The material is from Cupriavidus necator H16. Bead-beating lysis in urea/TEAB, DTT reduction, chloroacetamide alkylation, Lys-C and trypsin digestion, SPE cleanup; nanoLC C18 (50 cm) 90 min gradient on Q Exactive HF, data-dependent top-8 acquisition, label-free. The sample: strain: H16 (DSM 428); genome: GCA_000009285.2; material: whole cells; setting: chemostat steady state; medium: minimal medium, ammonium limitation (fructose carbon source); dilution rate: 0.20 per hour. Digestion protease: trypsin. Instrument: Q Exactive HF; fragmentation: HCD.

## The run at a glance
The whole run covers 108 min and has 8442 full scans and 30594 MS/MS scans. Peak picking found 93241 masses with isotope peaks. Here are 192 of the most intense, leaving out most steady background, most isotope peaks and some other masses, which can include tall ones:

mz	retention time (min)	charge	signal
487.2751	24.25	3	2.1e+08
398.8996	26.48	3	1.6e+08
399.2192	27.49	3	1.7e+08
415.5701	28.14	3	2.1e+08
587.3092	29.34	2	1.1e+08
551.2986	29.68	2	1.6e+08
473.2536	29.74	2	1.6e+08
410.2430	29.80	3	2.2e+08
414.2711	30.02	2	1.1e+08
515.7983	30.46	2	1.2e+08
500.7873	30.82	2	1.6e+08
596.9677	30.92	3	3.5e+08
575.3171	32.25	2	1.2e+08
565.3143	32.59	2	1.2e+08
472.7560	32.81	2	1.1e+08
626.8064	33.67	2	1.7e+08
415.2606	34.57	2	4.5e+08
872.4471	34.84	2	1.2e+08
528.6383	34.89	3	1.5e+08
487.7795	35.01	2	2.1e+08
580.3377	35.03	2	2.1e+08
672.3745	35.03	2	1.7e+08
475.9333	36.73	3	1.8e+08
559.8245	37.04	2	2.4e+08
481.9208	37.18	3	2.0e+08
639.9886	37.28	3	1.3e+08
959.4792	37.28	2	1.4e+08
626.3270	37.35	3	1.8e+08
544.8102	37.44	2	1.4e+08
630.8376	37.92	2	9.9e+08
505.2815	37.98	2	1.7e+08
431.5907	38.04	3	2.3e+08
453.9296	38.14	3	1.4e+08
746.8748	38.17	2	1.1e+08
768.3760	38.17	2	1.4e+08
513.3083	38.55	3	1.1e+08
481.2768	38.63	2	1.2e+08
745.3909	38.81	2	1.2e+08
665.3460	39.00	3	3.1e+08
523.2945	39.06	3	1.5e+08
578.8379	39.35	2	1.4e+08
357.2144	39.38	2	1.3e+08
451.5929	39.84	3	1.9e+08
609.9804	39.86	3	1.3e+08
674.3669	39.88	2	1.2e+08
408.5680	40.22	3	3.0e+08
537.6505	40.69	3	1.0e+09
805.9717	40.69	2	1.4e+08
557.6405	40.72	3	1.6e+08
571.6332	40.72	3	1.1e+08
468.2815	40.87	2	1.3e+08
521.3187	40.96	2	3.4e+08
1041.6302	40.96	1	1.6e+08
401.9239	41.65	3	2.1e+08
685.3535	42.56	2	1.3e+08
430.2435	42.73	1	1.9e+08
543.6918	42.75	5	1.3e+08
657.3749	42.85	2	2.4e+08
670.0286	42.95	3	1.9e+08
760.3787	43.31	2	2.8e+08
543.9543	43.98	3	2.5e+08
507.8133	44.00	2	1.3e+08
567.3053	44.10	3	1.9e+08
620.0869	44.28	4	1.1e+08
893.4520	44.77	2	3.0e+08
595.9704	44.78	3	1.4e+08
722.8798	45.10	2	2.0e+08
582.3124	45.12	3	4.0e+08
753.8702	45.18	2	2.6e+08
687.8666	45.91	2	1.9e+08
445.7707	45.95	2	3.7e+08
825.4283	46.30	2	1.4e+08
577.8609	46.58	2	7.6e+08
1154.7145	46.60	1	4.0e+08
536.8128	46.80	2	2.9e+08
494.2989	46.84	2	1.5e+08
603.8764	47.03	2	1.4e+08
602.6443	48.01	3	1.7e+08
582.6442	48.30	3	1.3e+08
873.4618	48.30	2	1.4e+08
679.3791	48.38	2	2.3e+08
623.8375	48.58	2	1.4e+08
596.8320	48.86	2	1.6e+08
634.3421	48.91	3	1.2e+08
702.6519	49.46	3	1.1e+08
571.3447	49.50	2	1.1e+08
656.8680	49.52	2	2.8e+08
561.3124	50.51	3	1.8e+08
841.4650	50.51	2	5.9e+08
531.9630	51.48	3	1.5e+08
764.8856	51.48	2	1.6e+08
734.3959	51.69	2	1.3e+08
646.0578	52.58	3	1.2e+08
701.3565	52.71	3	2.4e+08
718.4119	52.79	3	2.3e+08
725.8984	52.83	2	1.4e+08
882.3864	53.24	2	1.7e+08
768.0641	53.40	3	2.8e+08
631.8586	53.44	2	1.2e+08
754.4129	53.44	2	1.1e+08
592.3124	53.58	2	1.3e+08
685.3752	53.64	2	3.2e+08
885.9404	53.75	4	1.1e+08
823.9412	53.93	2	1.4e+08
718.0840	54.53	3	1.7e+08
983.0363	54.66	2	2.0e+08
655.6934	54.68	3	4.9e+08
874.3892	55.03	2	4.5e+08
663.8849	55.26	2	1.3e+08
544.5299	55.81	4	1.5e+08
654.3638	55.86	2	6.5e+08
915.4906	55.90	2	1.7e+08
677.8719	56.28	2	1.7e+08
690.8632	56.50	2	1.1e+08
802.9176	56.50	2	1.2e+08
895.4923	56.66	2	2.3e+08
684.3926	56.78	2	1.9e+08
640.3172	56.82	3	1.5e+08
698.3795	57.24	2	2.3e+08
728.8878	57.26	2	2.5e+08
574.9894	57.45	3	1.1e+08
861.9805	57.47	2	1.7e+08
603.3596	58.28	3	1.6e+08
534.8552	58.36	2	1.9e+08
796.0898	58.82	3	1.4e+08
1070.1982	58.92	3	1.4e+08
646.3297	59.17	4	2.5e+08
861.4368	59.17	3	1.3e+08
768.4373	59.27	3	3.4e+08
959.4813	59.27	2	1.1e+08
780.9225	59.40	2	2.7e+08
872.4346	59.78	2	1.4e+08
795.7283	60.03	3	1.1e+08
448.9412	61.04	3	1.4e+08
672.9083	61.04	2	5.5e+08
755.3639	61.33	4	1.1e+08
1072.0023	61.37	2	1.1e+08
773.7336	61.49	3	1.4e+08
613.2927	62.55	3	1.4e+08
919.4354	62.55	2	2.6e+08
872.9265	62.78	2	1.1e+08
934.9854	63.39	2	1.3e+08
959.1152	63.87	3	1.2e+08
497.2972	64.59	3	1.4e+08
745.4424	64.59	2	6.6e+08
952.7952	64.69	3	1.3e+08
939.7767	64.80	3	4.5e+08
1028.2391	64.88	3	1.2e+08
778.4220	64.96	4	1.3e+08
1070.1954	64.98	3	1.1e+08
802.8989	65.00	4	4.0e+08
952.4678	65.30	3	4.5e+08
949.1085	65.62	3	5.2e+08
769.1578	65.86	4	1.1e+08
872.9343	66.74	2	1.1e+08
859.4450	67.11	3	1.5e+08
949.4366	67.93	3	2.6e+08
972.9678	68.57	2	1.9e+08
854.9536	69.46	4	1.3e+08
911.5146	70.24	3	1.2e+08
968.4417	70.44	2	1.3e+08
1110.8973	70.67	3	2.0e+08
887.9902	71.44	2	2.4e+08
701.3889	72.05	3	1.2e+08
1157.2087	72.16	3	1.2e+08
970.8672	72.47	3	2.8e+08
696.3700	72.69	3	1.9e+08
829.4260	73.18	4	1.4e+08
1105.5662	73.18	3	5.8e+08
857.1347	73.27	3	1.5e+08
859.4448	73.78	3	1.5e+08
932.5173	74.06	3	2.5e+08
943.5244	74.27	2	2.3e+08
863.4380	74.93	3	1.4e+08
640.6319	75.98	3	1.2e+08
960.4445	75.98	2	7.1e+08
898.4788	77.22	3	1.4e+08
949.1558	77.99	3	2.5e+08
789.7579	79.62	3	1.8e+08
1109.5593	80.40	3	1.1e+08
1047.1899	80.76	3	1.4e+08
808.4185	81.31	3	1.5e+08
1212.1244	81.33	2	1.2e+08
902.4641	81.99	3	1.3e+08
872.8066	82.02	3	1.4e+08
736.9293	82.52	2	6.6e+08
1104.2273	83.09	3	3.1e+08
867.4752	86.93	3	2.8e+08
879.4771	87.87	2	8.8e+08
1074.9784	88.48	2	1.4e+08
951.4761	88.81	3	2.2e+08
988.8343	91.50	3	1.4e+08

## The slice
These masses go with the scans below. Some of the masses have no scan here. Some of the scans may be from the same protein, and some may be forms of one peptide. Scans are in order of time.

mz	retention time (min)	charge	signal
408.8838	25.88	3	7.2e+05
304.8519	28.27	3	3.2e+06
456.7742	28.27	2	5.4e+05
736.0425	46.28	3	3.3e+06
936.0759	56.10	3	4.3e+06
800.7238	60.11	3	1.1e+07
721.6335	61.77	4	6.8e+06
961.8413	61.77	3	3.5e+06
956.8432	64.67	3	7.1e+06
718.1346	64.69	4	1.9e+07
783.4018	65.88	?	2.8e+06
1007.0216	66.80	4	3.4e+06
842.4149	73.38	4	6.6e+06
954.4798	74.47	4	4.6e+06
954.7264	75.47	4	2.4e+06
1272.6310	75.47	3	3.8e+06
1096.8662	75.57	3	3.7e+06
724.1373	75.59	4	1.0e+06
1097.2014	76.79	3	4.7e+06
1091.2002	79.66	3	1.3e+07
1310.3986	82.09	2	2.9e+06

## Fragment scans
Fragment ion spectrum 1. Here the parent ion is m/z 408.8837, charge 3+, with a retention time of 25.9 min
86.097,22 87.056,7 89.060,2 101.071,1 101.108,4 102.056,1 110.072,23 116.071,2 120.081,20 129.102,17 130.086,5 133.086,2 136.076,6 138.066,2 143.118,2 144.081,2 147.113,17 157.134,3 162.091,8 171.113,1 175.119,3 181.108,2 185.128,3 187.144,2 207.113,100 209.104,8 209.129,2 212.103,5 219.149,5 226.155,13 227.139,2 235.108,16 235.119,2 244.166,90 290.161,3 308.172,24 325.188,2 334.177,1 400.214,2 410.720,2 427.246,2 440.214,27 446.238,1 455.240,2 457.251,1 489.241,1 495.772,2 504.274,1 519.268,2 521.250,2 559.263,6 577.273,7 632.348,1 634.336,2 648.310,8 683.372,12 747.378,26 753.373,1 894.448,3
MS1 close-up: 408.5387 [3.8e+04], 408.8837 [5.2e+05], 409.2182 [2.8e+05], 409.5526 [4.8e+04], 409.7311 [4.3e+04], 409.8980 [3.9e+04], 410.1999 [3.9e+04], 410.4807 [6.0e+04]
Annotated peaks: 86.097 imm. L/I, 87.056 imm. N, 101.108 imm. K, 110.072 imm. H, 120.081 imm. F, 129.102 y1-H2O, 130.086 y1-NH3, 143.118 int. VA-CO, 147.113 y1, 171.113 int. VA, 181.108 int. AH-CO, 207.113 a2, 209.104 int. AH, 212.103 int. PN, 226.155 y2-H2O, 227.139 y2-NH3, 235.108 b2, 235.119 int. HP, 244.166 y2, 308.172 int. VAH, 325.188 int. PNI, 334.177 b3, 410.720 y7 2+, 440.214 int. PNID, 446.238 y8 2+, 455.240 int. FVAH, 495.772 y9 2+, 683.372 y6, 753.373 b7
Top hit: SFVAHPNIDPK
Chance of being right: 99%

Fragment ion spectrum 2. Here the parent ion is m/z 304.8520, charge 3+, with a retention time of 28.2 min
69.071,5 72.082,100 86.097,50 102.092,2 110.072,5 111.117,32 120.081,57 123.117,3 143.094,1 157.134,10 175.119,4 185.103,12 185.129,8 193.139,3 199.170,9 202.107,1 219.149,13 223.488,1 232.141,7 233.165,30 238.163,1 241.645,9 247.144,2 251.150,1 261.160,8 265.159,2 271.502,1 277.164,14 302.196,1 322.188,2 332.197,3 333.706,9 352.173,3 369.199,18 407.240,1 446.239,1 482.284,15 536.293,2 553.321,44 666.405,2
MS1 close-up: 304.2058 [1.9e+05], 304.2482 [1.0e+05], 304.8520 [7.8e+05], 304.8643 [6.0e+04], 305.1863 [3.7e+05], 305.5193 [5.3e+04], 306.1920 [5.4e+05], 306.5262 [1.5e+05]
Annotated peaks: 72.082 imm. V, 86.097 imm. L/I, 110.072 imm. H, 120.081 imm. F, 157.134 int. IA-CO, 175.119 y1, 185.103 y3 2+, 185.129 int. IA, 219.149 a2, 232.141 y2, 233.165 int. FI-CO, 241.645 y4 2+, 247.144 b2, 251.150 int. LH, 261.160 int. FI, 277.164 y5 2+, 322.188 int. ALH, 332.197 int. FIA, 333.706 y6 2+, 352.173 y3-NH3, 369.199 y3, 407.240 y7 2+, 482.284 y4, 536.293 y5-NH3, 553.321 y5, 666.405 y6
Top hit: VFIALHGR
Chance of being right: 99%

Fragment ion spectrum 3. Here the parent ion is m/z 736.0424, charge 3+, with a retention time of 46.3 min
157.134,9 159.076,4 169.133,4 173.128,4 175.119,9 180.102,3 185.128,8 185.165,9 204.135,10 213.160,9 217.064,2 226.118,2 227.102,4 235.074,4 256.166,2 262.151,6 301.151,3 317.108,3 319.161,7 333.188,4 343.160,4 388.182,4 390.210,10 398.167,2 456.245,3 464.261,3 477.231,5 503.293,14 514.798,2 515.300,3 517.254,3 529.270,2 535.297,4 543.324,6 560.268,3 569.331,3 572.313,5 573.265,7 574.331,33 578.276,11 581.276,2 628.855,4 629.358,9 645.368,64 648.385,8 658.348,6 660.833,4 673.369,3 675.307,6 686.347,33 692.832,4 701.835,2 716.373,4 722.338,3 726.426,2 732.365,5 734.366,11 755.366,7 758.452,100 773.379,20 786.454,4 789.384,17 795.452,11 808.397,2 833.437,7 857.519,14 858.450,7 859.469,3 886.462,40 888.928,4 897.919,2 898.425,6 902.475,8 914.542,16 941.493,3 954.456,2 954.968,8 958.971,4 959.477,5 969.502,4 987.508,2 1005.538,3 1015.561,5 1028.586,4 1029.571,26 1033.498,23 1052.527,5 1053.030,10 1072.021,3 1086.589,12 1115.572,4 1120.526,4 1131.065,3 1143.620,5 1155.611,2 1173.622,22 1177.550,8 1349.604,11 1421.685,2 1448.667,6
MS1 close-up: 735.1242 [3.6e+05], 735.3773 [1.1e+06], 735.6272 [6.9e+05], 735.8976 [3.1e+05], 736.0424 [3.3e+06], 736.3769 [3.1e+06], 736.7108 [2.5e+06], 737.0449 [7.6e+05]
Annotated peaks: 157.134 int. LA-CO, 159.076 b2, 175.119 y1, 185.128 int. LA, 185.165 int. VL-CO, 213.160 int. VL, 217.064 int. M(ox)S-H2O, 235.074 int. M(ox)S, 256.166 int. LAA, 262.151 y2, 317.108 int. SGN(deam)G, 390.210 y3, 503.293 y4, 517.254 b9 2+, 573.265 b5, 574.331 y5, 645.368 y6, 658.348 a6, 660.833 y13 2+, 675.307 b13 2+, 686.347 b6, 755.366 b7-H2O, 758.452 y7, 773.379 b7, 857.519 y8, 886.462 b8, 914.542 y9, 969.502 b9-CH4SO, 1029.571 y10, 1033.498 b9, 1086.589 y11, 1120.526 b10, 1155.611 y12-H2O, 1173.622 y12, 1177.550 b11, 1349.604 b13, 1448.667 b14
Top hit: SAEREISLM(ox)SGN(deam)GVLAALQSR
Chance of being right: 98%

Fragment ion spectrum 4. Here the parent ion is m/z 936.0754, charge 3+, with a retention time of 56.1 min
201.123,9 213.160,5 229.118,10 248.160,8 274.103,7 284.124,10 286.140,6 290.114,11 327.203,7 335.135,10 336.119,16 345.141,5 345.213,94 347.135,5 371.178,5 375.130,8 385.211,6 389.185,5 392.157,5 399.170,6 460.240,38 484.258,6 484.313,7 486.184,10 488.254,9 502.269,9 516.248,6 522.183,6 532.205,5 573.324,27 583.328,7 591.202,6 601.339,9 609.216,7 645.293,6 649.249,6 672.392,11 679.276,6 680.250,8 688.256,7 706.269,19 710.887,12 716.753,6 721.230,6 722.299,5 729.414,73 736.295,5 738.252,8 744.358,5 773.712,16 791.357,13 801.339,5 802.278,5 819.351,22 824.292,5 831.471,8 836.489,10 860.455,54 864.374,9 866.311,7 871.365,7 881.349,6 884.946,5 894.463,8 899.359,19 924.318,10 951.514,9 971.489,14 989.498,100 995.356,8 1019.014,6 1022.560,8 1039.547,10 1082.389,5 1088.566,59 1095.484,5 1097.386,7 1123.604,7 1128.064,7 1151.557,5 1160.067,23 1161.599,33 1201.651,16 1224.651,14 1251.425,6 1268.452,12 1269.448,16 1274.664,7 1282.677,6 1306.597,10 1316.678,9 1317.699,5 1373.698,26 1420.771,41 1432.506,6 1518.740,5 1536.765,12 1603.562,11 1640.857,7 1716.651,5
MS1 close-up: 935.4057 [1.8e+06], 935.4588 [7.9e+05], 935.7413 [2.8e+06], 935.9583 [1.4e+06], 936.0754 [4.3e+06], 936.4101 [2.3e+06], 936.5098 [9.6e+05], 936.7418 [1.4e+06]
Annotated peaks: -
Top hit: no confident match

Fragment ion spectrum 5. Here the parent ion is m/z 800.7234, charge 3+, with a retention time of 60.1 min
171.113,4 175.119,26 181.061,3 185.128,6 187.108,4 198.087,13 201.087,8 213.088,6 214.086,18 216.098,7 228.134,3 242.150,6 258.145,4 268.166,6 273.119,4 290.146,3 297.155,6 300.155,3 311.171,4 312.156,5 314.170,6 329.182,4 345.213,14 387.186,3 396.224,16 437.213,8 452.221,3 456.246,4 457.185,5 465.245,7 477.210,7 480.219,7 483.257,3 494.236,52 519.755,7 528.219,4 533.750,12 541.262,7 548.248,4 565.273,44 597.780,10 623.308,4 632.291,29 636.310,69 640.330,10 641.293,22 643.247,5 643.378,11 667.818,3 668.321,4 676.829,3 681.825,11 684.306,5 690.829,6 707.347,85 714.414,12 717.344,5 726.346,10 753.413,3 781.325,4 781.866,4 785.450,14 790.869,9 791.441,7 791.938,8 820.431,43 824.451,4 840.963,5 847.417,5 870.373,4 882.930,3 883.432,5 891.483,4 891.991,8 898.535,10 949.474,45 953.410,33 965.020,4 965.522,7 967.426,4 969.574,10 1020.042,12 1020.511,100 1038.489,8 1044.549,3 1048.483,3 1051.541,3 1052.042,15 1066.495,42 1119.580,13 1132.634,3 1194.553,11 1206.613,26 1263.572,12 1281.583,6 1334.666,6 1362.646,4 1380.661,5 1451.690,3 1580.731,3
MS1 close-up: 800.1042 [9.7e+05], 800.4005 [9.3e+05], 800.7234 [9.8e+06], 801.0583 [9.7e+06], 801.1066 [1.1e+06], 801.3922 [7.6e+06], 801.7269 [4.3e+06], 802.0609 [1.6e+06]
Annotated peaks: 171.113 int. GL, 175.119 y1, 187.108 int. SV, 198.087 int. QS-H2O, 201.087 int. AE, 213.088 int. DP, 216.098 int. QS, 242.150 int. LQ, 258.145 int. SVA, 268.166 int. PGL, 273.119 y2-NH3, 290.146 y2, 300.155 int. VAE, 311.171 int. LQS-H2O, 314.170 int. AEL, 329.182 int. LQS, 387.186 int. SVAE, 396.224 int. PGLQ, 437.213 y3, 452.221 a5, 457.185 int. HGFD, 477.210 b10 2+, 480.219 b5, 483.257 int. PGLQS, 494.236 y4, 533.750 b11 2+, 548.248 y5-NH3, 565.273 y5, 597.780 b12 2+, 632.291 b13-H2O 2+, 636.310 y6, 641.293 b13 2+, 681.825 b14-H2O 2+, 684.306 b7, 690.829 b14 2+, 707.347 y7, 717.344 b15-H2O 2+, 726.346 b15 2+, 781.325 b8-H2O, 781.866 b16-H2O 2+, 790.869 b16 2+, 820.431 y8, 847.417 b17 2+, 882.930 b18 2+, 883.432 b18 2+ isotope, 949.474 y9, 953.410 b10, 1020.511 y10, 1048.483 b11-H2O, 1066.495 b11, 1119.580 y11, 1194.553 b12, 1206.613 y12, 1263.572 b13-H2O, 1281.583 b13, 1334.666 y13, 1362.646 b14-H2O, 1380.661 b14, 1451.690 b15, 1580.731 b16
Top hit: GVDAHGFDPGLQSVAELAAAGFDR
Chance of being right: 99%
Probable second peptide in the scan: ALPDVSAAVINTNYALAAGLQPTK, 3+, precursor 800.10. Ions: 185.128 b2, 345.213 y3, 643.378 y6, 714.414 y7, 785.450 y8, 824.451 b9, 898.535 y9, 969.574 y10, 1132.634 y11

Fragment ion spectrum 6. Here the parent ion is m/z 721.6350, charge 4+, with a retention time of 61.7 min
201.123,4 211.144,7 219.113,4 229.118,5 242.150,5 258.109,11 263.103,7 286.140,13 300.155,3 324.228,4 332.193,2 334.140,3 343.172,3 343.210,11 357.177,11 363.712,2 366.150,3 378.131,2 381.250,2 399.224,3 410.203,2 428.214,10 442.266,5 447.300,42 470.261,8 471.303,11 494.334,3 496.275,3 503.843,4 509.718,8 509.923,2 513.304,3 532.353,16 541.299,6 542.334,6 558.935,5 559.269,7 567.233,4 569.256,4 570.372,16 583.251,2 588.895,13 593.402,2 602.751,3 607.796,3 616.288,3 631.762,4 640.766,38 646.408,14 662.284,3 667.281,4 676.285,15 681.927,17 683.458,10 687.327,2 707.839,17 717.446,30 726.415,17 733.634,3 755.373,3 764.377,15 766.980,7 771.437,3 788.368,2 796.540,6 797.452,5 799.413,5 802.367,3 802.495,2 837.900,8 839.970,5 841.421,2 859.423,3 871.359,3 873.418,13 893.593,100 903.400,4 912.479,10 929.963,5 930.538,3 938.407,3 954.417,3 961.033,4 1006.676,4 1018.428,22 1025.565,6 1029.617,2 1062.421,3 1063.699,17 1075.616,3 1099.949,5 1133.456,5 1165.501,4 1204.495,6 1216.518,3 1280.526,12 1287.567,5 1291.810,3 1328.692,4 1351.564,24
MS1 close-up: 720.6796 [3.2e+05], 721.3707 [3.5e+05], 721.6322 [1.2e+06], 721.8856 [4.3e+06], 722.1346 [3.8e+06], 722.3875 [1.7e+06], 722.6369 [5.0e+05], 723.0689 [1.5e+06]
Annotated peaks: 201.123 int. DL-CO, 211.144 int. LP, 219.113 b2, 229.118 int. DL, 242.150 int. AVA, 258.109 int. AAD, 263.103 int. DF, 286.140 int. DAV, 300.155 int. ADL, 324.228 int. LPL, 334.140 int. FDA, 343.210 y3, 357.177 int. DAVA, 366.150 b3, 378.131 int. DFD, 381.250 int. LGLP, 399.224 int. DLGL, 447.300 y8 2+, 471.303 y4, 503.843 y9 2+, 509.718 b9 2+, 532.353 y10 2+, 570.372 y5, 583.251 b10 2+, 588.895 y11 2+, 616.288 b5, 631.762 b11-H2O 2+, 640.766 b11 2+, 646.408 y12 2+, 667.281 b12-H2O 2+, 676.285 b12 2+, 681.927 y13 2+, 683.458 y6, 687.327 b6, 717.446 y14 2+, 766.980 y15 2+, 796.540 y7, 802.495 y16 2+, 893.593 y8, 903.400 b8, 1006.676 y9, 1018.428 b9, 1063.699 y10, 1165.501 b10, 1280.526 b11, 1287.567 b12-CH4SO, 1291.810 y12, 1351.564 b12
Top hit: FAM(ox)LHADTDFDAVAADLGLPLIVKPAR
Chance of being right: 99%
Probable second peptide in the scan: RADGRLPEGFDAELM(ox)ALLDAPSPLQGK, 4+, precursor 721.62. Ions: 332.193 y3, 343.172 b3, 726.415 y7, 797.452 y8, 912.479 y9, 1025.565 y10

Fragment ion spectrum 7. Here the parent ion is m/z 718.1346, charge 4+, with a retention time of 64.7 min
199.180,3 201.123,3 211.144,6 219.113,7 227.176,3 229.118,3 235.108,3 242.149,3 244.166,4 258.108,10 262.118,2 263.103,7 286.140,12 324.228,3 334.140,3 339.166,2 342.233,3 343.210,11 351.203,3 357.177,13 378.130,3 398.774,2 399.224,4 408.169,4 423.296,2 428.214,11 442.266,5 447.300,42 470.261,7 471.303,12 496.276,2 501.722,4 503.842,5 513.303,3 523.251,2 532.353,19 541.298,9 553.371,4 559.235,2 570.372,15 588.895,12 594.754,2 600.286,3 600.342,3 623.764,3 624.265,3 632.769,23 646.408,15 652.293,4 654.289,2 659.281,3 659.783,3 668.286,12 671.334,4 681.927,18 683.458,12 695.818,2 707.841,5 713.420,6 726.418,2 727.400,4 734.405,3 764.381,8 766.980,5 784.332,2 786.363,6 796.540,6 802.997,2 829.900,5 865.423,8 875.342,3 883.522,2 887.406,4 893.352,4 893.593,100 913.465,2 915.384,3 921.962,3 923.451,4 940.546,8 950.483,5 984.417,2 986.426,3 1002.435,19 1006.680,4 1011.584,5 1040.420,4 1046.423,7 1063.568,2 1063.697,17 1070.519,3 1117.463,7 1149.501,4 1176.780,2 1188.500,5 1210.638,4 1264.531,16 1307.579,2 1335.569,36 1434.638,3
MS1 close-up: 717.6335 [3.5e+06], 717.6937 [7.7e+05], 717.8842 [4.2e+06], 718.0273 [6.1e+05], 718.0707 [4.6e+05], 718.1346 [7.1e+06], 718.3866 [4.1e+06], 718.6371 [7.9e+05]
Annotated peaks: 199.180 int. LI-CO, 201.123 int. DL-CO, 211.144 int. LP, 219.113 b2, 227.176 int. LI, 229.118 int. DL, 235.108 int. DF-CO, 242.149 int. AVA, 258.108 int. AAD, 263.103 int. DF, 286.140 int. DAV, 324.228 int. LPL, 334.140 int. FDA, 342.233 y6 2+, 343.210 y3, 357.177 int. DAVA, 378.130 int. DFD, 398.774 y7 2+, 399.224 int. DLGL, 423.296 int. PLIV, 447.300 y8 2+, 471.303 y4, 501.722 b9 2+, 503.842 y9 2+, 532.353 y10 2+, 570.372 y5, 588.895 y11 2+, 623.764 b11-H2O 2+, 624.265 b11-H2O 2+ isotope, 632.769 b11 2+, 646.408 y12 2+, 659.281 b12-H2O 2+, 659.783 b12-H2O 2+ isotope, 668.286 b12 2+, 671.334 b6, 681.927 y13 2+, 683.458 y6, 766.980 y15 2+, 786.363 b7, 796.540 y7, 887.406 b8, 893.593 y8, 984.417 b9-H2O, 1002.435 b9, 1006.680 y9, 1063.697 y10, 1149.501 b10, 1176.780 y11, 1264.531 b11, 1307.579 a12, 1335.569 b12, 1434.638 b13
Top hit: FAMLHADTDFDAVAADLGLPLIVKPAR isolated at M+2
Chance of being right: 99%

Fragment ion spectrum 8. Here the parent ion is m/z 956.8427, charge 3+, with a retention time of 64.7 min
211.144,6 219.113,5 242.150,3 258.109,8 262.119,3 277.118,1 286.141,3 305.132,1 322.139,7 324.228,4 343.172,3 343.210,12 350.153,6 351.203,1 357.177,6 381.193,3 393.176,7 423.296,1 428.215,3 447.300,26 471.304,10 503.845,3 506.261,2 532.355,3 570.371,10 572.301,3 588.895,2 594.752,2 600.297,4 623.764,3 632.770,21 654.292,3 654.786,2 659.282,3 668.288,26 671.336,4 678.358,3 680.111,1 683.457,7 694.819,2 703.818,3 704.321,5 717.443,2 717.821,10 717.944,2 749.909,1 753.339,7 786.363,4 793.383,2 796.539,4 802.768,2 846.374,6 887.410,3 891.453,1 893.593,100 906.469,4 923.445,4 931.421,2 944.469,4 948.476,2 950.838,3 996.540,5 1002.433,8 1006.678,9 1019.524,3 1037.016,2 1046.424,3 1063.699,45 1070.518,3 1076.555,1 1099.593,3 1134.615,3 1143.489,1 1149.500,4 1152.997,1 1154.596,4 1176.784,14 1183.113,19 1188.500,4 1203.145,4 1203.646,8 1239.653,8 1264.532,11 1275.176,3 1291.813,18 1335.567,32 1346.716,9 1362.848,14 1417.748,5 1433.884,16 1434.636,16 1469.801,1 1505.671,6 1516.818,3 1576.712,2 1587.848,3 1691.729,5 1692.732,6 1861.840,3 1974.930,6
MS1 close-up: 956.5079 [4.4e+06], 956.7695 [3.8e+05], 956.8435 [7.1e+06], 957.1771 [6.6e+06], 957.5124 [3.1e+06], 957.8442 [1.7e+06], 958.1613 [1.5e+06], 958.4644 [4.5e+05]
Annotated peaks: 211.144 int. LP, 219.113 b2, 242.150 int. AVA, 258.109 int. AAD, 286.141 int. DAV, 324.228 int. LPL, 343.210 y3, 350.153 b3, 357.177 int. DAVA, 423.296 int. PLIV, 447.300 y8 2+, 471.304 y4, 503.845 y9 2+, 532.355 y10 2+, 570.371 y5, 572.301 a5, 588.895 y11 2+, 600.297 b5, 623.764 b11-H2O 2+, 632.770 b11 2+, 659.282 b12-H2O 2+, 668.288 b12 2+, 671.336 b6, 683.457 y6, 717.443 y14 2+, 717.821 b13 2+, 717.944 y14 2+ isotope, 753.339 b14 2+, 786.363 b7, 796.539 y7, 846.374 b16 2+, 887.410 b8, 893.593 y8, 931.421 b18 2+, 950.838 p-NH3 3+, 1002.433 b9, 1006.678 y9, 1063.699 y10, 1134.615 y22 2+, 1149.500 b10, 1176.784 y11, 1203.145 y23 2+, 1203.646 y23 2+ isotope, 1264.532 b11, 1291.813 y12, 1335.567 b12, 1362.848 y13, 1433.884 y14, 1434.636 b13, 1505.671 b14, 1576.712 b15, 1691.729 b16, 1692.732 b16 isotope, 1861.840 b18, 1974.930 b19
Top hit: FAMLHADTDFDAVAADLGLPLIVKPAR isolated at M+1
Chance of being right: 99%

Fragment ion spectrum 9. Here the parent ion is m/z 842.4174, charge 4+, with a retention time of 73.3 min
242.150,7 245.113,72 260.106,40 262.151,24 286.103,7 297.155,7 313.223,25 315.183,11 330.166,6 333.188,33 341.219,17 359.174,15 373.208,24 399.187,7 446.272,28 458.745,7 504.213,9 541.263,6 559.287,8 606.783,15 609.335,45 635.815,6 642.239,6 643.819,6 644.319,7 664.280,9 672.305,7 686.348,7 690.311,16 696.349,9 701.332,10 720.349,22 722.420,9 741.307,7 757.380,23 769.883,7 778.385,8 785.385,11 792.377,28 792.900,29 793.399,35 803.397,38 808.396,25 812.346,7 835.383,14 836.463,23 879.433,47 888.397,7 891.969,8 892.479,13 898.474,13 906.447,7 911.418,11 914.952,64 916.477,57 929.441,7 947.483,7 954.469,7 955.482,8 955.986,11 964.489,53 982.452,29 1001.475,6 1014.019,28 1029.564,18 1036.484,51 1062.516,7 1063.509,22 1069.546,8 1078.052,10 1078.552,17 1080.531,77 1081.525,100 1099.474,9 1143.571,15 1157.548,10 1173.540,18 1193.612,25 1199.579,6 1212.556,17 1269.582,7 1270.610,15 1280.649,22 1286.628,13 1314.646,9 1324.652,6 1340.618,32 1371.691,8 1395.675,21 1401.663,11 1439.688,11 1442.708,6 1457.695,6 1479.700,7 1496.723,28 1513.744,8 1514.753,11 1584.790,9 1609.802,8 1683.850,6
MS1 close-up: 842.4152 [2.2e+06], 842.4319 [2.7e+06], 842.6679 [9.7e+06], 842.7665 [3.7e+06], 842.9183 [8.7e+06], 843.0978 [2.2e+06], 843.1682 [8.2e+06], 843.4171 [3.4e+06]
Annotated peaks: 242.150 int. VAA, 245.113 y2, 260.106 int. MQ, 313.223 a4, 315.183 int. WK, 330.166 int. TLD, 341.219 b4, 359.174 int. VMQ, 373.208 y3, 559.287 y4, 643.819 y10 2+, 644.319 y10 2+ isotope, 664.280 int. PNEHW, 696.349 y5, 701.332 y11 2+, 792.377 int. PNEHWK, 808.396 y13 2+, 835.383 b8, 879.433 y15 2+, 906.447 y16-NH3 2+, 914.952 y16 2+, 955.482 y17-H2O 2+, 955.986 y17-H2O 2+ isotope, 964.489 y17 2+, 982.452 b9, 1014.019 y18 2+, 1036.484 y8, 1063.509 b10-H2O, 1069.546 y19-NH3 2+, 1078.052 y19 2+, 1078.552 y19 2+ isotope, 1081.525 b10, 1143.571 y20 2+, 1173.540 y9, 1212.556 b11, 1286.628 y10, 1340.618 b12, 1395.675 b26-H2O 2+, 1401.663 y11, 1439.688 b13, 1496.723 y12-H2O, 1609.802 b15
Top hit: AVGISYEDFVMQVVAAATLDLHPNEHWKPE
Chance of being right: 99%
Probable second peptide in the scan: AM(ox)GLDSVLIITDSLDENLYLASR, 3+, precursor 842.43. Ions: 262.151 y2, 333.188 y3, 446.272 y4, 504.213 b5, 609.335 y5, 690.311 b7, 722.420 y6, 803.397 b8, 836.463 y7, 916.477 b9, 1029.564 b10, 1080.531 y9, 1193.612 y10, 1280.649 y11

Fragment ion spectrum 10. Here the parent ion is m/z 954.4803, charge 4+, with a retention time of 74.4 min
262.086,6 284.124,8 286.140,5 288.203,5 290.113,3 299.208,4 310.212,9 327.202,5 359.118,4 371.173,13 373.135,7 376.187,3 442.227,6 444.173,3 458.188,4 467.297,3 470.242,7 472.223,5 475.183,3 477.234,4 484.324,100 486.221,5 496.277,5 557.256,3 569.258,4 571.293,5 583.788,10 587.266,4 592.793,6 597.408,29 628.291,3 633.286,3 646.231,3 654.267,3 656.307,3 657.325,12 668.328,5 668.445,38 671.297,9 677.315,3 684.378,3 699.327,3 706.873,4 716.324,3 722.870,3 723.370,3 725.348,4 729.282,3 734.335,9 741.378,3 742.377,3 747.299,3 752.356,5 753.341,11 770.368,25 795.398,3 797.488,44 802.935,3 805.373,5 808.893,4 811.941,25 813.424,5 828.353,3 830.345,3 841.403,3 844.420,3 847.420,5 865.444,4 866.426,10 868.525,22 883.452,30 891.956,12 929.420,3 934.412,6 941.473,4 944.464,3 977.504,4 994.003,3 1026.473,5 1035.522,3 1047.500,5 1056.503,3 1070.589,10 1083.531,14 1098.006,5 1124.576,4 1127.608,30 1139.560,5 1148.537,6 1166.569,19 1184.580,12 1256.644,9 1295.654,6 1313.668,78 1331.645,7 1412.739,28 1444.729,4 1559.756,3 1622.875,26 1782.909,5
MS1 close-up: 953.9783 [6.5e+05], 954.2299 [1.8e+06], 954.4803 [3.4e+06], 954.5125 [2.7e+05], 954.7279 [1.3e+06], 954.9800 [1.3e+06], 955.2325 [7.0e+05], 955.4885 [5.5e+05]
Annotated peaks: 262.086 int. TC(cam), 286.140 int. IDG, 288.203 y2, 299.208 y5 2+, 310.212 int. PIV, 327.202 b4, 359.118 int. GEGD, 371.173 int. C(cam)PI, 373.135 int. DGAE, 376.187 int. FID, 442.227 b5, 444.173 int. DNDV, 458.188 int. LDND, 467.297 y4-NH3, 470.242 int. C(cam)PIV, 472.223 int. LTC(cam)P, 477.234 int. TFID, 484.324 y4, 496.277 int. PIVGE, 597.408 y5, 654.267 b7-NH3, 668.445 y6, 671.297 b7, 706.873 y14 2+, 742.377 a8, 752.356 b8-H2O, 753.341 b8-NH3, 770.368 b8, 797.488 y7, 802.935 y16-H2O 2+, 811.941 y16 2+, 865.444 b9-H2O, 866.426 b9-NH3, 868.525 y8, 883.452 b9, 891.956 y17 2+, 1070.589 y10, 1083.531 b11, 1127.608 y11, 1166.569 b12-H2O, 1184.580 b12, 1256.644 y12, 1295.654 y13-H2O, 1313.668 y13, 1331.645 b13, 1412.739 y14, 1444.729 b14, 1559.756 b15, 1622.875 y16, 1782.909 y17
Top hit: AAALDNDVIAETFIDGAELTC(cam)PIVGEGDSAEALPVIR isolated at M+2
Chance of being right: 99%

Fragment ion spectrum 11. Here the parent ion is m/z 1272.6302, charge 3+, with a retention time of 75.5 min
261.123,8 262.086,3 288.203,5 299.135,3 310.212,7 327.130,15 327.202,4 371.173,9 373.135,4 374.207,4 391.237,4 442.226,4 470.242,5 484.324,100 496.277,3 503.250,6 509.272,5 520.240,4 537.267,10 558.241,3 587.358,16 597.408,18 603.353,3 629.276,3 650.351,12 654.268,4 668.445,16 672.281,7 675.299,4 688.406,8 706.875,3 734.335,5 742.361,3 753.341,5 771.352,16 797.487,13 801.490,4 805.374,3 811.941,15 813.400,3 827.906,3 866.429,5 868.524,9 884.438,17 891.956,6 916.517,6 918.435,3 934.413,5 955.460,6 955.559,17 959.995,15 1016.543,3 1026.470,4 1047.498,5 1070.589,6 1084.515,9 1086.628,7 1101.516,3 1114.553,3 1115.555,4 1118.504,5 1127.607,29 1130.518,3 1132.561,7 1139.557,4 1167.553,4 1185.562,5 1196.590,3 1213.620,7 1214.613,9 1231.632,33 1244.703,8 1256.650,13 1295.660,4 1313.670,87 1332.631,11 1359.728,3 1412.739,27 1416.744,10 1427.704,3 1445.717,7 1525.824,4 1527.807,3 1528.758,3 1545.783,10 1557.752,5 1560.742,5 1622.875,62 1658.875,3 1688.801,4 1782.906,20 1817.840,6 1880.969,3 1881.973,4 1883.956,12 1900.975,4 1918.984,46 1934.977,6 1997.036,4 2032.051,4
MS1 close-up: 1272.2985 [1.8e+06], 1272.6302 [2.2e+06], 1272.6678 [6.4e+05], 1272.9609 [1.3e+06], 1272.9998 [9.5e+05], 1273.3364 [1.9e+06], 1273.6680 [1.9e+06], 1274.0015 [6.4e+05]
Annotated peaks: 262.086 int. TC(cam), 288.203 y2, 310.212 int. PIV, 327.202 b4, 371.173 int. C(cam)PI, 373.135 int. DGAE, 442.226 b5, 470.242 int. C(cam)PIV, 484.324 y4, 496.277 int. PIVGE, 597.408 y5, 654.268 b7-H2O, 668.445 y6, 672.281 b7, 706.875 y14 2+, 753.341 b8-H2O, 771.352 b8, 797.487 y7, 811.941 y16 2+, 866.429 b9-H2O, 868.524 y8, 884.438 b9, 891.956 y17 2+, 955.559 y9, 1070.589 y10, 1084.515 b11, 1127.607 y11, 1167.553 b12-H2O, 1185.562 b12, 1256.650 y12, 1295.660 y13-H2O, 1313.670 y13, 1332.631 b13, 1412.739 y14, 1427.704 b14-H2O, 1445.717 b14, 1525.824 y15, 1560.742 b15, 1622.875 y16, 1688.801 b17, 1782.906 y17, 1817.840 b18, 1883.956 y18, 1997.036 y19
Top hit: AAALDN(deam)DVIAETFIDGAELTC(cam)PIVGEGDSAEALPVIR isolated at M+2
Chance of being right: 90%

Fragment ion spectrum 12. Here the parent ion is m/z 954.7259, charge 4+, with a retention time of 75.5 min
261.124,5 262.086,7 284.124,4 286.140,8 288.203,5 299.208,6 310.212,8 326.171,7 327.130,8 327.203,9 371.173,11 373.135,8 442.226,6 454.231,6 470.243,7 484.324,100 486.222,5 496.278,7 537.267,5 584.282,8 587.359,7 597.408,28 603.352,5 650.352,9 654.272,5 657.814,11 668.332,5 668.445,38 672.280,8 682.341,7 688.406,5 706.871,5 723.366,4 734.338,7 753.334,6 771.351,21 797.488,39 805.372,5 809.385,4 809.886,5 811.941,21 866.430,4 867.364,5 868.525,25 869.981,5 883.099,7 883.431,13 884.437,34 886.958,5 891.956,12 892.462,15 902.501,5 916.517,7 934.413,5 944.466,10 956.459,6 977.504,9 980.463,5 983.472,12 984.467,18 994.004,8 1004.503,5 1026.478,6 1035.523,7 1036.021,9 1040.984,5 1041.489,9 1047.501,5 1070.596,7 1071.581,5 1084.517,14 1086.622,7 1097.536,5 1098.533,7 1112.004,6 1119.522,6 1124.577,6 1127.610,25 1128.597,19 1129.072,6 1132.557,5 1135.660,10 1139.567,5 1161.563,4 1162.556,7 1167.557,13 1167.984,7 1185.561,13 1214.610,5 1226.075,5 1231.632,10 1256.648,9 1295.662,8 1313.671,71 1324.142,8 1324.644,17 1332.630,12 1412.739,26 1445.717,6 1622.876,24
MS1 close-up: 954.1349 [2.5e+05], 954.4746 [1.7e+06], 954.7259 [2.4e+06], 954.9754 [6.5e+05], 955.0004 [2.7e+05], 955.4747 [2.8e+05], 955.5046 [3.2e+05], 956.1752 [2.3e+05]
Annotated peaks: 262.086 int. TC(cam), 286.140 int. IDG, 288.203 y2, 299.208 y5 2+, 310.212 int. PIV, 327.203 b4, 371.173 int. C(cam)PI, 373.135 int. DGAE, 442.226 b5, 470.243 int. C(cam)PIV, 484.324 y4, 496.278 int. PIVGE, 597.408 y5, 654.272 b7-H2O, 668.445 y6, 672.280 b7, 706.871 y14 2+, 771.351 b8, 797.488 y7, 811.941 y16 2+, 866.430 b9-H2O, 868.525 y8, 884.437 b9, 891.956 y17 2+, 892.462 y17 2+ isotope, 1084.517 b11, 1127.610 y11, 1167.557 b12-H2O, 1185.561 b12, 1256.648 y12, 1295.662 y13-H2O, 1313.671 y13, 1332.630 b13, 1412.739 y14, 1445.717 b14, 1622.876 y16
Top hit: AAALDN(deam)DVIAETFIDGAELTC(cam)PIVGEGDSAEALPVIR isolated at M+2
Chance of being right: 90%

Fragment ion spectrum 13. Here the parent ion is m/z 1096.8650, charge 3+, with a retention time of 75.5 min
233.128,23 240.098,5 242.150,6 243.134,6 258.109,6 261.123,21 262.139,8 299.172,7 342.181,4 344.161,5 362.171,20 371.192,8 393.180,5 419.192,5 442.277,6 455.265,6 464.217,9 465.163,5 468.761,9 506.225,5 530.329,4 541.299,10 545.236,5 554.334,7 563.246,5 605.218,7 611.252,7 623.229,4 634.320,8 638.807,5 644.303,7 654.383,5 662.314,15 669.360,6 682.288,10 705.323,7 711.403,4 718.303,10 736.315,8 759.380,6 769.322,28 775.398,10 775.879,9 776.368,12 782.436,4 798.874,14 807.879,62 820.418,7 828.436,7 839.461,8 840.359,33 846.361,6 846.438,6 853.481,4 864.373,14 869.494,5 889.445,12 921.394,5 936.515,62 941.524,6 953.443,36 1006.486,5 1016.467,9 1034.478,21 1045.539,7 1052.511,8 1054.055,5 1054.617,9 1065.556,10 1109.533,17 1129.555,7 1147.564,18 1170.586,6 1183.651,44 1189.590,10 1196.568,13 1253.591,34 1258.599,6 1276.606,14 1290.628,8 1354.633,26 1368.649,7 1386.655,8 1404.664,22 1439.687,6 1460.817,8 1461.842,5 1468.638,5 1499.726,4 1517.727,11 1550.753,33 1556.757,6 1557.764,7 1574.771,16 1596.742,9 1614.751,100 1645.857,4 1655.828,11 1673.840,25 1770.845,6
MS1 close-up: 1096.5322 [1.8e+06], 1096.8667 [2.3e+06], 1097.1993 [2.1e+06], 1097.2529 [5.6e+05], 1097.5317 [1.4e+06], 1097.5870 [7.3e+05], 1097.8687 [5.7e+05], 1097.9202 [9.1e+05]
Annotated peaks: 233.128 int. PY-CO, 240.098 int. EQ-H2O, 242.150 int. IQ, 243.134 int. LE, 258.109 int. EQ, 261.123 int. PY, 262.139 y2, 299.172 int. IQG, 344.161 int. PYT-H2O, 362.171 int. PYT, 371.192 int. LEQ, 393.180 y3, 419.192 int. PYTG, 464.217 y4, 465.163 b4, 506.225 int. PYTGS, 563.246 int. PYTGSG, 605.218 b6-H2O, 611.252 y5, 623.229 b6, 682.288 y6, 705.323 y7-CH4SO, 718.303 b7-H2O, 736.315 b7, 769.322 y7, 775.879 y16-CH4SO 2+, 798.874 y16-H2O 2+, 807.879 y16 2+, 840.359 y8, 846.361 b8-H2O, 864.373 b8, 889.445 y9-CH4SO, 921.394 b9, 953.443 y9, 1006.486 y20 2+, 1016.467 b10-H2O, 1034.478 b10, 1045.539 y11-CH4SO, 1052.511 y10, 1109.533 y11, 1129.555 b11-H2O, 1147.564 b11, 1189.590 y13-CH4SO, 1196.568 y12, 1253.591 y13, 1258.599 b12-H2O, 1276.606 b12, 1290.628 y14-CH4SO, 1354.633 y14, 1386.655 b13-H2O, 1404.664 b13, 1499.726 b14-H2O, 1550.753 y16-CH4SO, 1556.757 b15-H2O, 1557.764 b15-H2O isotope, 1574.771 b15, 1596.742 y16-H2O, 1614.751 y16, 1655.828 b16-H2O, 1673.840 b16, 1770.845 y18
Top hit: YGEDGTIQGLLEQLGVPYTGSGVLASAM(ox)AMDK isolated at M+1
Chance of being right: 99%

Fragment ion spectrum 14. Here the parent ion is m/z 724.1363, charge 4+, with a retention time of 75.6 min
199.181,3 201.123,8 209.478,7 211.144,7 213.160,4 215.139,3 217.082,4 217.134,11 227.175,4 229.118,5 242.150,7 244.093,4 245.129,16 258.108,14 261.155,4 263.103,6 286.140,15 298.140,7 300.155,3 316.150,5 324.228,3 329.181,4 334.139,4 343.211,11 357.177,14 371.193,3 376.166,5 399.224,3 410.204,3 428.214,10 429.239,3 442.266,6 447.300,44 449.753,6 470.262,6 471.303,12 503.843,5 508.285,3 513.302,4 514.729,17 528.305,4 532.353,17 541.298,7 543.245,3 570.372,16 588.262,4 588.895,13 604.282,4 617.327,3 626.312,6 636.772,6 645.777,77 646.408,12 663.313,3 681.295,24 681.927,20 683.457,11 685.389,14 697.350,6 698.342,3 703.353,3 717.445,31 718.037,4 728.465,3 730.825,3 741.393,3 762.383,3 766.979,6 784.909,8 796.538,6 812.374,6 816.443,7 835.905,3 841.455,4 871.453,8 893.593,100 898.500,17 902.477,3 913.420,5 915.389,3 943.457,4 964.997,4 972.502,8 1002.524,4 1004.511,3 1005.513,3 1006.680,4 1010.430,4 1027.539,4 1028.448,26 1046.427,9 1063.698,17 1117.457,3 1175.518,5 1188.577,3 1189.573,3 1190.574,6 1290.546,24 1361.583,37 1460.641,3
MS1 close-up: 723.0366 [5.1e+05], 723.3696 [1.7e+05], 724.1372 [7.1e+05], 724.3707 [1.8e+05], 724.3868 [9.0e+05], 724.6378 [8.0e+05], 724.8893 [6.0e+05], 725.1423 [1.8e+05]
Compared with scan 6, this peptide measures about 10.01 Da heavier. Recurring here: that scan's y9 2+, y10, y10 2+, y11 2+, y12 2+, y13 2+, y14 2+ and y15 2+. Moved by the same mass, divided by the ion's charge: scan 6's b8 to 913.420, b9 to 1028.448, b9 2+ to 514.729, b10 to 1175.518, b10 2+ to 588.262.
Annotated peaks: 199.181 int. LI-CO, 201.123 int. DL-CO, 211.144 int. LP, 213.160 int. IV, 217.082 int. DT, 217.134 a2, 227.175 int. LI, 229.118 int. DL, 242.150 int. AVA, 245.129 b2, 258.108 int. AAD, 263.103 int. DF, 286.140 int. DAV, 300.155 int. ADL, 324.228 int. LPL, 334.139 int. FDA, 343.211 y3, 357.177 int. DAVA, 371.193 int. AADL, 376.166 b3, 399.224 int. DLGL, 447.300 y8 2+, 471.303 y4, 503.843 y9 2+, 514.729 b9 2+, 532.353 y10 2+, 570.372 y5, 588.262 b10 2+, 588.895 y11 2+, 626.312 b5, 636.772 b11-H2O 2+, 645.777 b11 2+, 646.408 y12 2+, 681.295 b12 2+, 681.927 y13 2+, 683.457 y6, 697.350 b6, 717.445 y14 2+, 730.825 b13 2+, 766.979 y15 2+, 796.538 y7, 812.374 b7, 893.593 y8, 913.420 b8, 1006.680 y9, 1028.448 b9, 1063.698 y10, 1175.518 b10, 1290.546 b11, 1361.583 b12, 1460.641 b13
Top hit: (+26)-FAMLHADTDFDAVAADLGLPLIVKPAR
Chance of being right: 85%
Also possible: other 15%

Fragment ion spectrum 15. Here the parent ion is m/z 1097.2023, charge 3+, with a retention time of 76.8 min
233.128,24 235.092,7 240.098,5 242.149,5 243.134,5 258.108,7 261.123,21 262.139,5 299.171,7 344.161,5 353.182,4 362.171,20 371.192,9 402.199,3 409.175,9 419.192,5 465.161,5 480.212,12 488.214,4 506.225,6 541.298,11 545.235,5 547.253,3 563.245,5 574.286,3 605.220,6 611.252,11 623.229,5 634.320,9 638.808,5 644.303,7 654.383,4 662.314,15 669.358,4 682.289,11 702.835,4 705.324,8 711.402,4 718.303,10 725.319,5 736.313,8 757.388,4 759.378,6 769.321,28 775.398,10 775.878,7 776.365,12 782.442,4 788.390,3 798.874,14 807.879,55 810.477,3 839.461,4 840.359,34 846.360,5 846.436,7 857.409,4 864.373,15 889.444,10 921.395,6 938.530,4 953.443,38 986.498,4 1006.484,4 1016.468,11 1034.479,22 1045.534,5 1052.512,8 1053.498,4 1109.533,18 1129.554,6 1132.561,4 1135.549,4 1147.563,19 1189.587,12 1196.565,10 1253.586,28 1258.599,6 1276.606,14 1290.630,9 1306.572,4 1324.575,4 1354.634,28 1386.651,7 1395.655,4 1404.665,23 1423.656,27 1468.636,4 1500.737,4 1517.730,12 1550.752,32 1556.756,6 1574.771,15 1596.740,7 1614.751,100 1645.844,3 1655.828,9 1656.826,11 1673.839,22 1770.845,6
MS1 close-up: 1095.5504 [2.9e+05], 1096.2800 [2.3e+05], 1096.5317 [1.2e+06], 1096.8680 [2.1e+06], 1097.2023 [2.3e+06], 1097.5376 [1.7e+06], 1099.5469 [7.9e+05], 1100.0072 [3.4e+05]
Annotated peaks: 233.128 int. PY-CO, 240.098 int. EQ-H2O, 242.149 int. IQ, 243.134 int. LE, 258.108 int. EQ, 261.123 int. PY, 262.139 y2, 299.171 int. IQG, 344.161 int. PYT-H2O, 353.182 int. LEQ-H2O, 362.171 int. PYT, 371.192 int. LEQ, 409.175 y3, 419.192 int. PYTG, 465.161 b4, 480.212 y4, 506.225 int. PYTGS, 547.253 y5-CH4SO, 563.245 int. PYTGSG, 605.220 b6-H2O, 611.252 y5, 623.229 b6, 682.289 y6, 705.324 y7-CH4SO, 718.303 b7-H2O, 736.313 b7, 769.321 y7, 775.878 y16-CH4SO 2+, 776.365 y8-CH4SO, 798.874 y16-H2O 2+, 807.879 y16 2+, 840.359 y8, 846.360 b8-H2O, 857.409 y17 2+, 864.373 b8, 889.444 y9-CH4SO, 921.395 b9, 953.443 y9, 1006.484 a10, 1016.468 b10-H2O, 1034.479 b10, 1045.534 y11-CH4SO, 1052.512 y10, 1109.533 y11, 1129.554 b11-H2O, 1132.561 y12-CH4SO, 1147.563 b11, 1189.587 y13-CH4SO, 1196.565 y12, 1253.586 y13, 1258.599 b12-H2O, 1276.606 b12, 1290.630 y14-CH4SO, 1354.634 y14, 1386.651 b13-H2O, 1404.665 b13, 1550.752 y16-CH4SO, 1556.756 b15-H2O, 1574.771 b15, 1596.740 y16-H2O, 1614.751 y16, 1645.844 a16, 1655.828 b16-H2O, 1656.826 b16-NH3, 1673.839 b16, 1770.845 y18
Top hit: YGEDGTIQGLLEQLGVPYTGSGVLASAMAM(ox)DK isolated at M+2
Chance of being right: 99%

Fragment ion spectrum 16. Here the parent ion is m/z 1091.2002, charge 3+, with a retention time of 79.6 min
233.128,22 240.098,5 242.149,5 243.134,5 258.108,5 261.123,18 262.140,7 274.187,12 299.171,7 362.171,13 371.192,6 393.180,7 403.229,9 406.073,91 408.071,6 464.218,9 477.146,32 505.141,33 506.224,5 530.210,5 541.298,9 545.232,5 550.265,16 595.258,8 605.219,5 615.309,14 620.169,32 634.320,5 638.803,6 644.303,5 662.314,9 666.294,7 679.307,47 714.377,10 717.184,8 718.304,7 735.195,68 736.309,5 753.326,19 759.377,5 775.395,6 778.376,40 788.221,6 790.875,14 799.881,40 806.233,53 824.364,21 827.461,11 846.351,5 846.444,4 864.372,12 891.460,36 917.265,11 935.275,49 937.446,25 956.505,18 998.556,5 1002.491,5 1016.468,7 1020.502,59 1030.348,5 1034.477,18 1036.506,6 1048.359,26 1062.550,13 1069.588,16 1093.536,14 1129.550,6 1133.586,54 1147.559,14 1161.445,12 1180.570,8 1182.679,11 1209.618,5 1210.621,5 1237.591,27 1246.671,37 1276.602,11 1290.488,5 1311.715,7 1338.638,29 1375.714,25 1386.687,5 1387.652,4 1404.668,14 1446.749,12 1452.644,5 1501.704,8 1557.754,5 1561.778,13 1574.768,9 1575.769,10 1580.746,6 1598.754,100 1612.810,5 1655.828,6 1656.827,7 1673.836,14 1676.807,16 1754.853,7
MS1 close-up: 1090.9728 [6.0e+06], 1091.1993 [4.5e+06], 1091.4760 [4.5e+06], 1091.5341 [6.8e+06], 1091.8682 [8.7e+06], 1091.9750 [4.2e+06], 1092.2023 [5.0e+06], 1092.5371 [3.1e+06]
Annotated peaks: 262.140 y2, 299.171 int. IQG, 362.171 int. PYT, 371.192 int. LEQ, 393.180 y3, 464.218 y4, 506.224 int. PYTGS, 595.258 y5, 605.219 b6-H2O, 666.294 y6, 718.304 b7-H2O, 736.309 b7, 753.326 y7, 790.875 y16-H2O 2+, 799.881 y16 2+, 824.364 y8, 864.372 b8, 937.446 y9, 1016.468 b10-H2O, 1034.477 b10, 1093.536 y11, 1129.550 b11-H2O, 1147.559 b11, 1180.570 y12, 1237.591 y13, 1276.602 b12, 1338.638 y14, 1375.714 y27 2+, 1404.668 b13, 1501.704 y15, 1557.754 b15-NH3, 1574.768 b15, 1575.769 b15 isotope, 1580.746 y16-H2O, 1598.754 y16, 1655.828 b16-H2O, 1656.827 b16-H2O isotope, 1673.836 b16, 1754.853 y18
Top hit: YGEDGTIQGLLEQLGVPYTGSGVLASAMAMDK
Chance of being right: 99%

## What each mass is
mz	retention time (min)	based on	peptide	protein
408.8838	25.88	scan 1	SFVAHPNIDPK	ddl
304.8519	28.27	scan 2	VFIALHGR	ddl
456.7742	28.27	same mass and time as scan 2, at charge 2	VFIALHGR	ddl
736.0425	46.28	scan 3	SAEREISLM(ox)SGN(deam)GVLAALQSR	ddl
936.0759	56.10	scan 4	unassigned	-
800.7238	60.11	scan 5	GVDAHGFDPGLQSVAELAAAGFDR	ddl
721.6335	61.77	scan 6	FAM(ox)LHADTDFDAVAADLGLPLIVKPAR	ddl
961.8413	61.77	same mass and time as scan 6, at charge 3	FAM(ox)LHADTDFDAVAADLGLPLIVKPAR	ddl
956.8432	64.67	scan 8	FAMLHADTDFDAVAADLGLPLIVKPAR isolated at M+1	ddl
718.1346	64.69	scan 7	FAMLHADTDFDAVAADLGLPLIVKPAR isolated at M+2	ddl
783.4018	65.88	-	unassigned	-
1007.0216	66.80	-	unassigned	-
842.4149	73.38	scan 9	AVGISYEDFVMQVVAAATLDLHPNEHWKPE	ddl
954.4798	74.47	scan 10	AAALDNDVIAETFIDGAELTC(cam)PIVGEGDSAEALPVIR isolated at M+2	ddl
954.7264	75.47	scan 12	AAALDN(deam)DVIAETFIDGAELTC(cam)PIVGEGDSAEALPVIR isolated at M+2	ddl
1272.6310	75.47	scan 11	AAALDN(deam)DVIAETFIDGAELTC(cam)PIVGEGDSAEALPVIR isolated at M+2	ddl
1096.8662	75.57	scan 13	YGEDGTIQGLLEQLGVPYTGSGVLASAM(ox)AMDK isolated at M+1	ddl
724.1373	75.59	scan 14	(+26)-FAMLHADTDFDAVAADLGLPLIVKPAR	ddl
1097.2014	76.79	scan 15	YGEDGTIQGLLEQLGVPYTGSGVLASAMAM(ox)DK isolated at M+2	ddl
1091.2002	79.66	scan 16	YGEDGTIQGLLEQLGVPYTGSGVLASAMAMDK	ddl
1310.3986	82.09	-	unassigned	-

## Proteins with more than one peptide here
- Scans 1, 2, 3, 5, 6, 7, 8, 9, 10, 11, 12, 13, 14, 15 and 16: 8 peptides of D-alanine--D-alanine ligase (ddl, Q0K6M6). These scans cover residues 2-12, 25-109, 126-152, 175-211 and 298-327 of its 327 residues.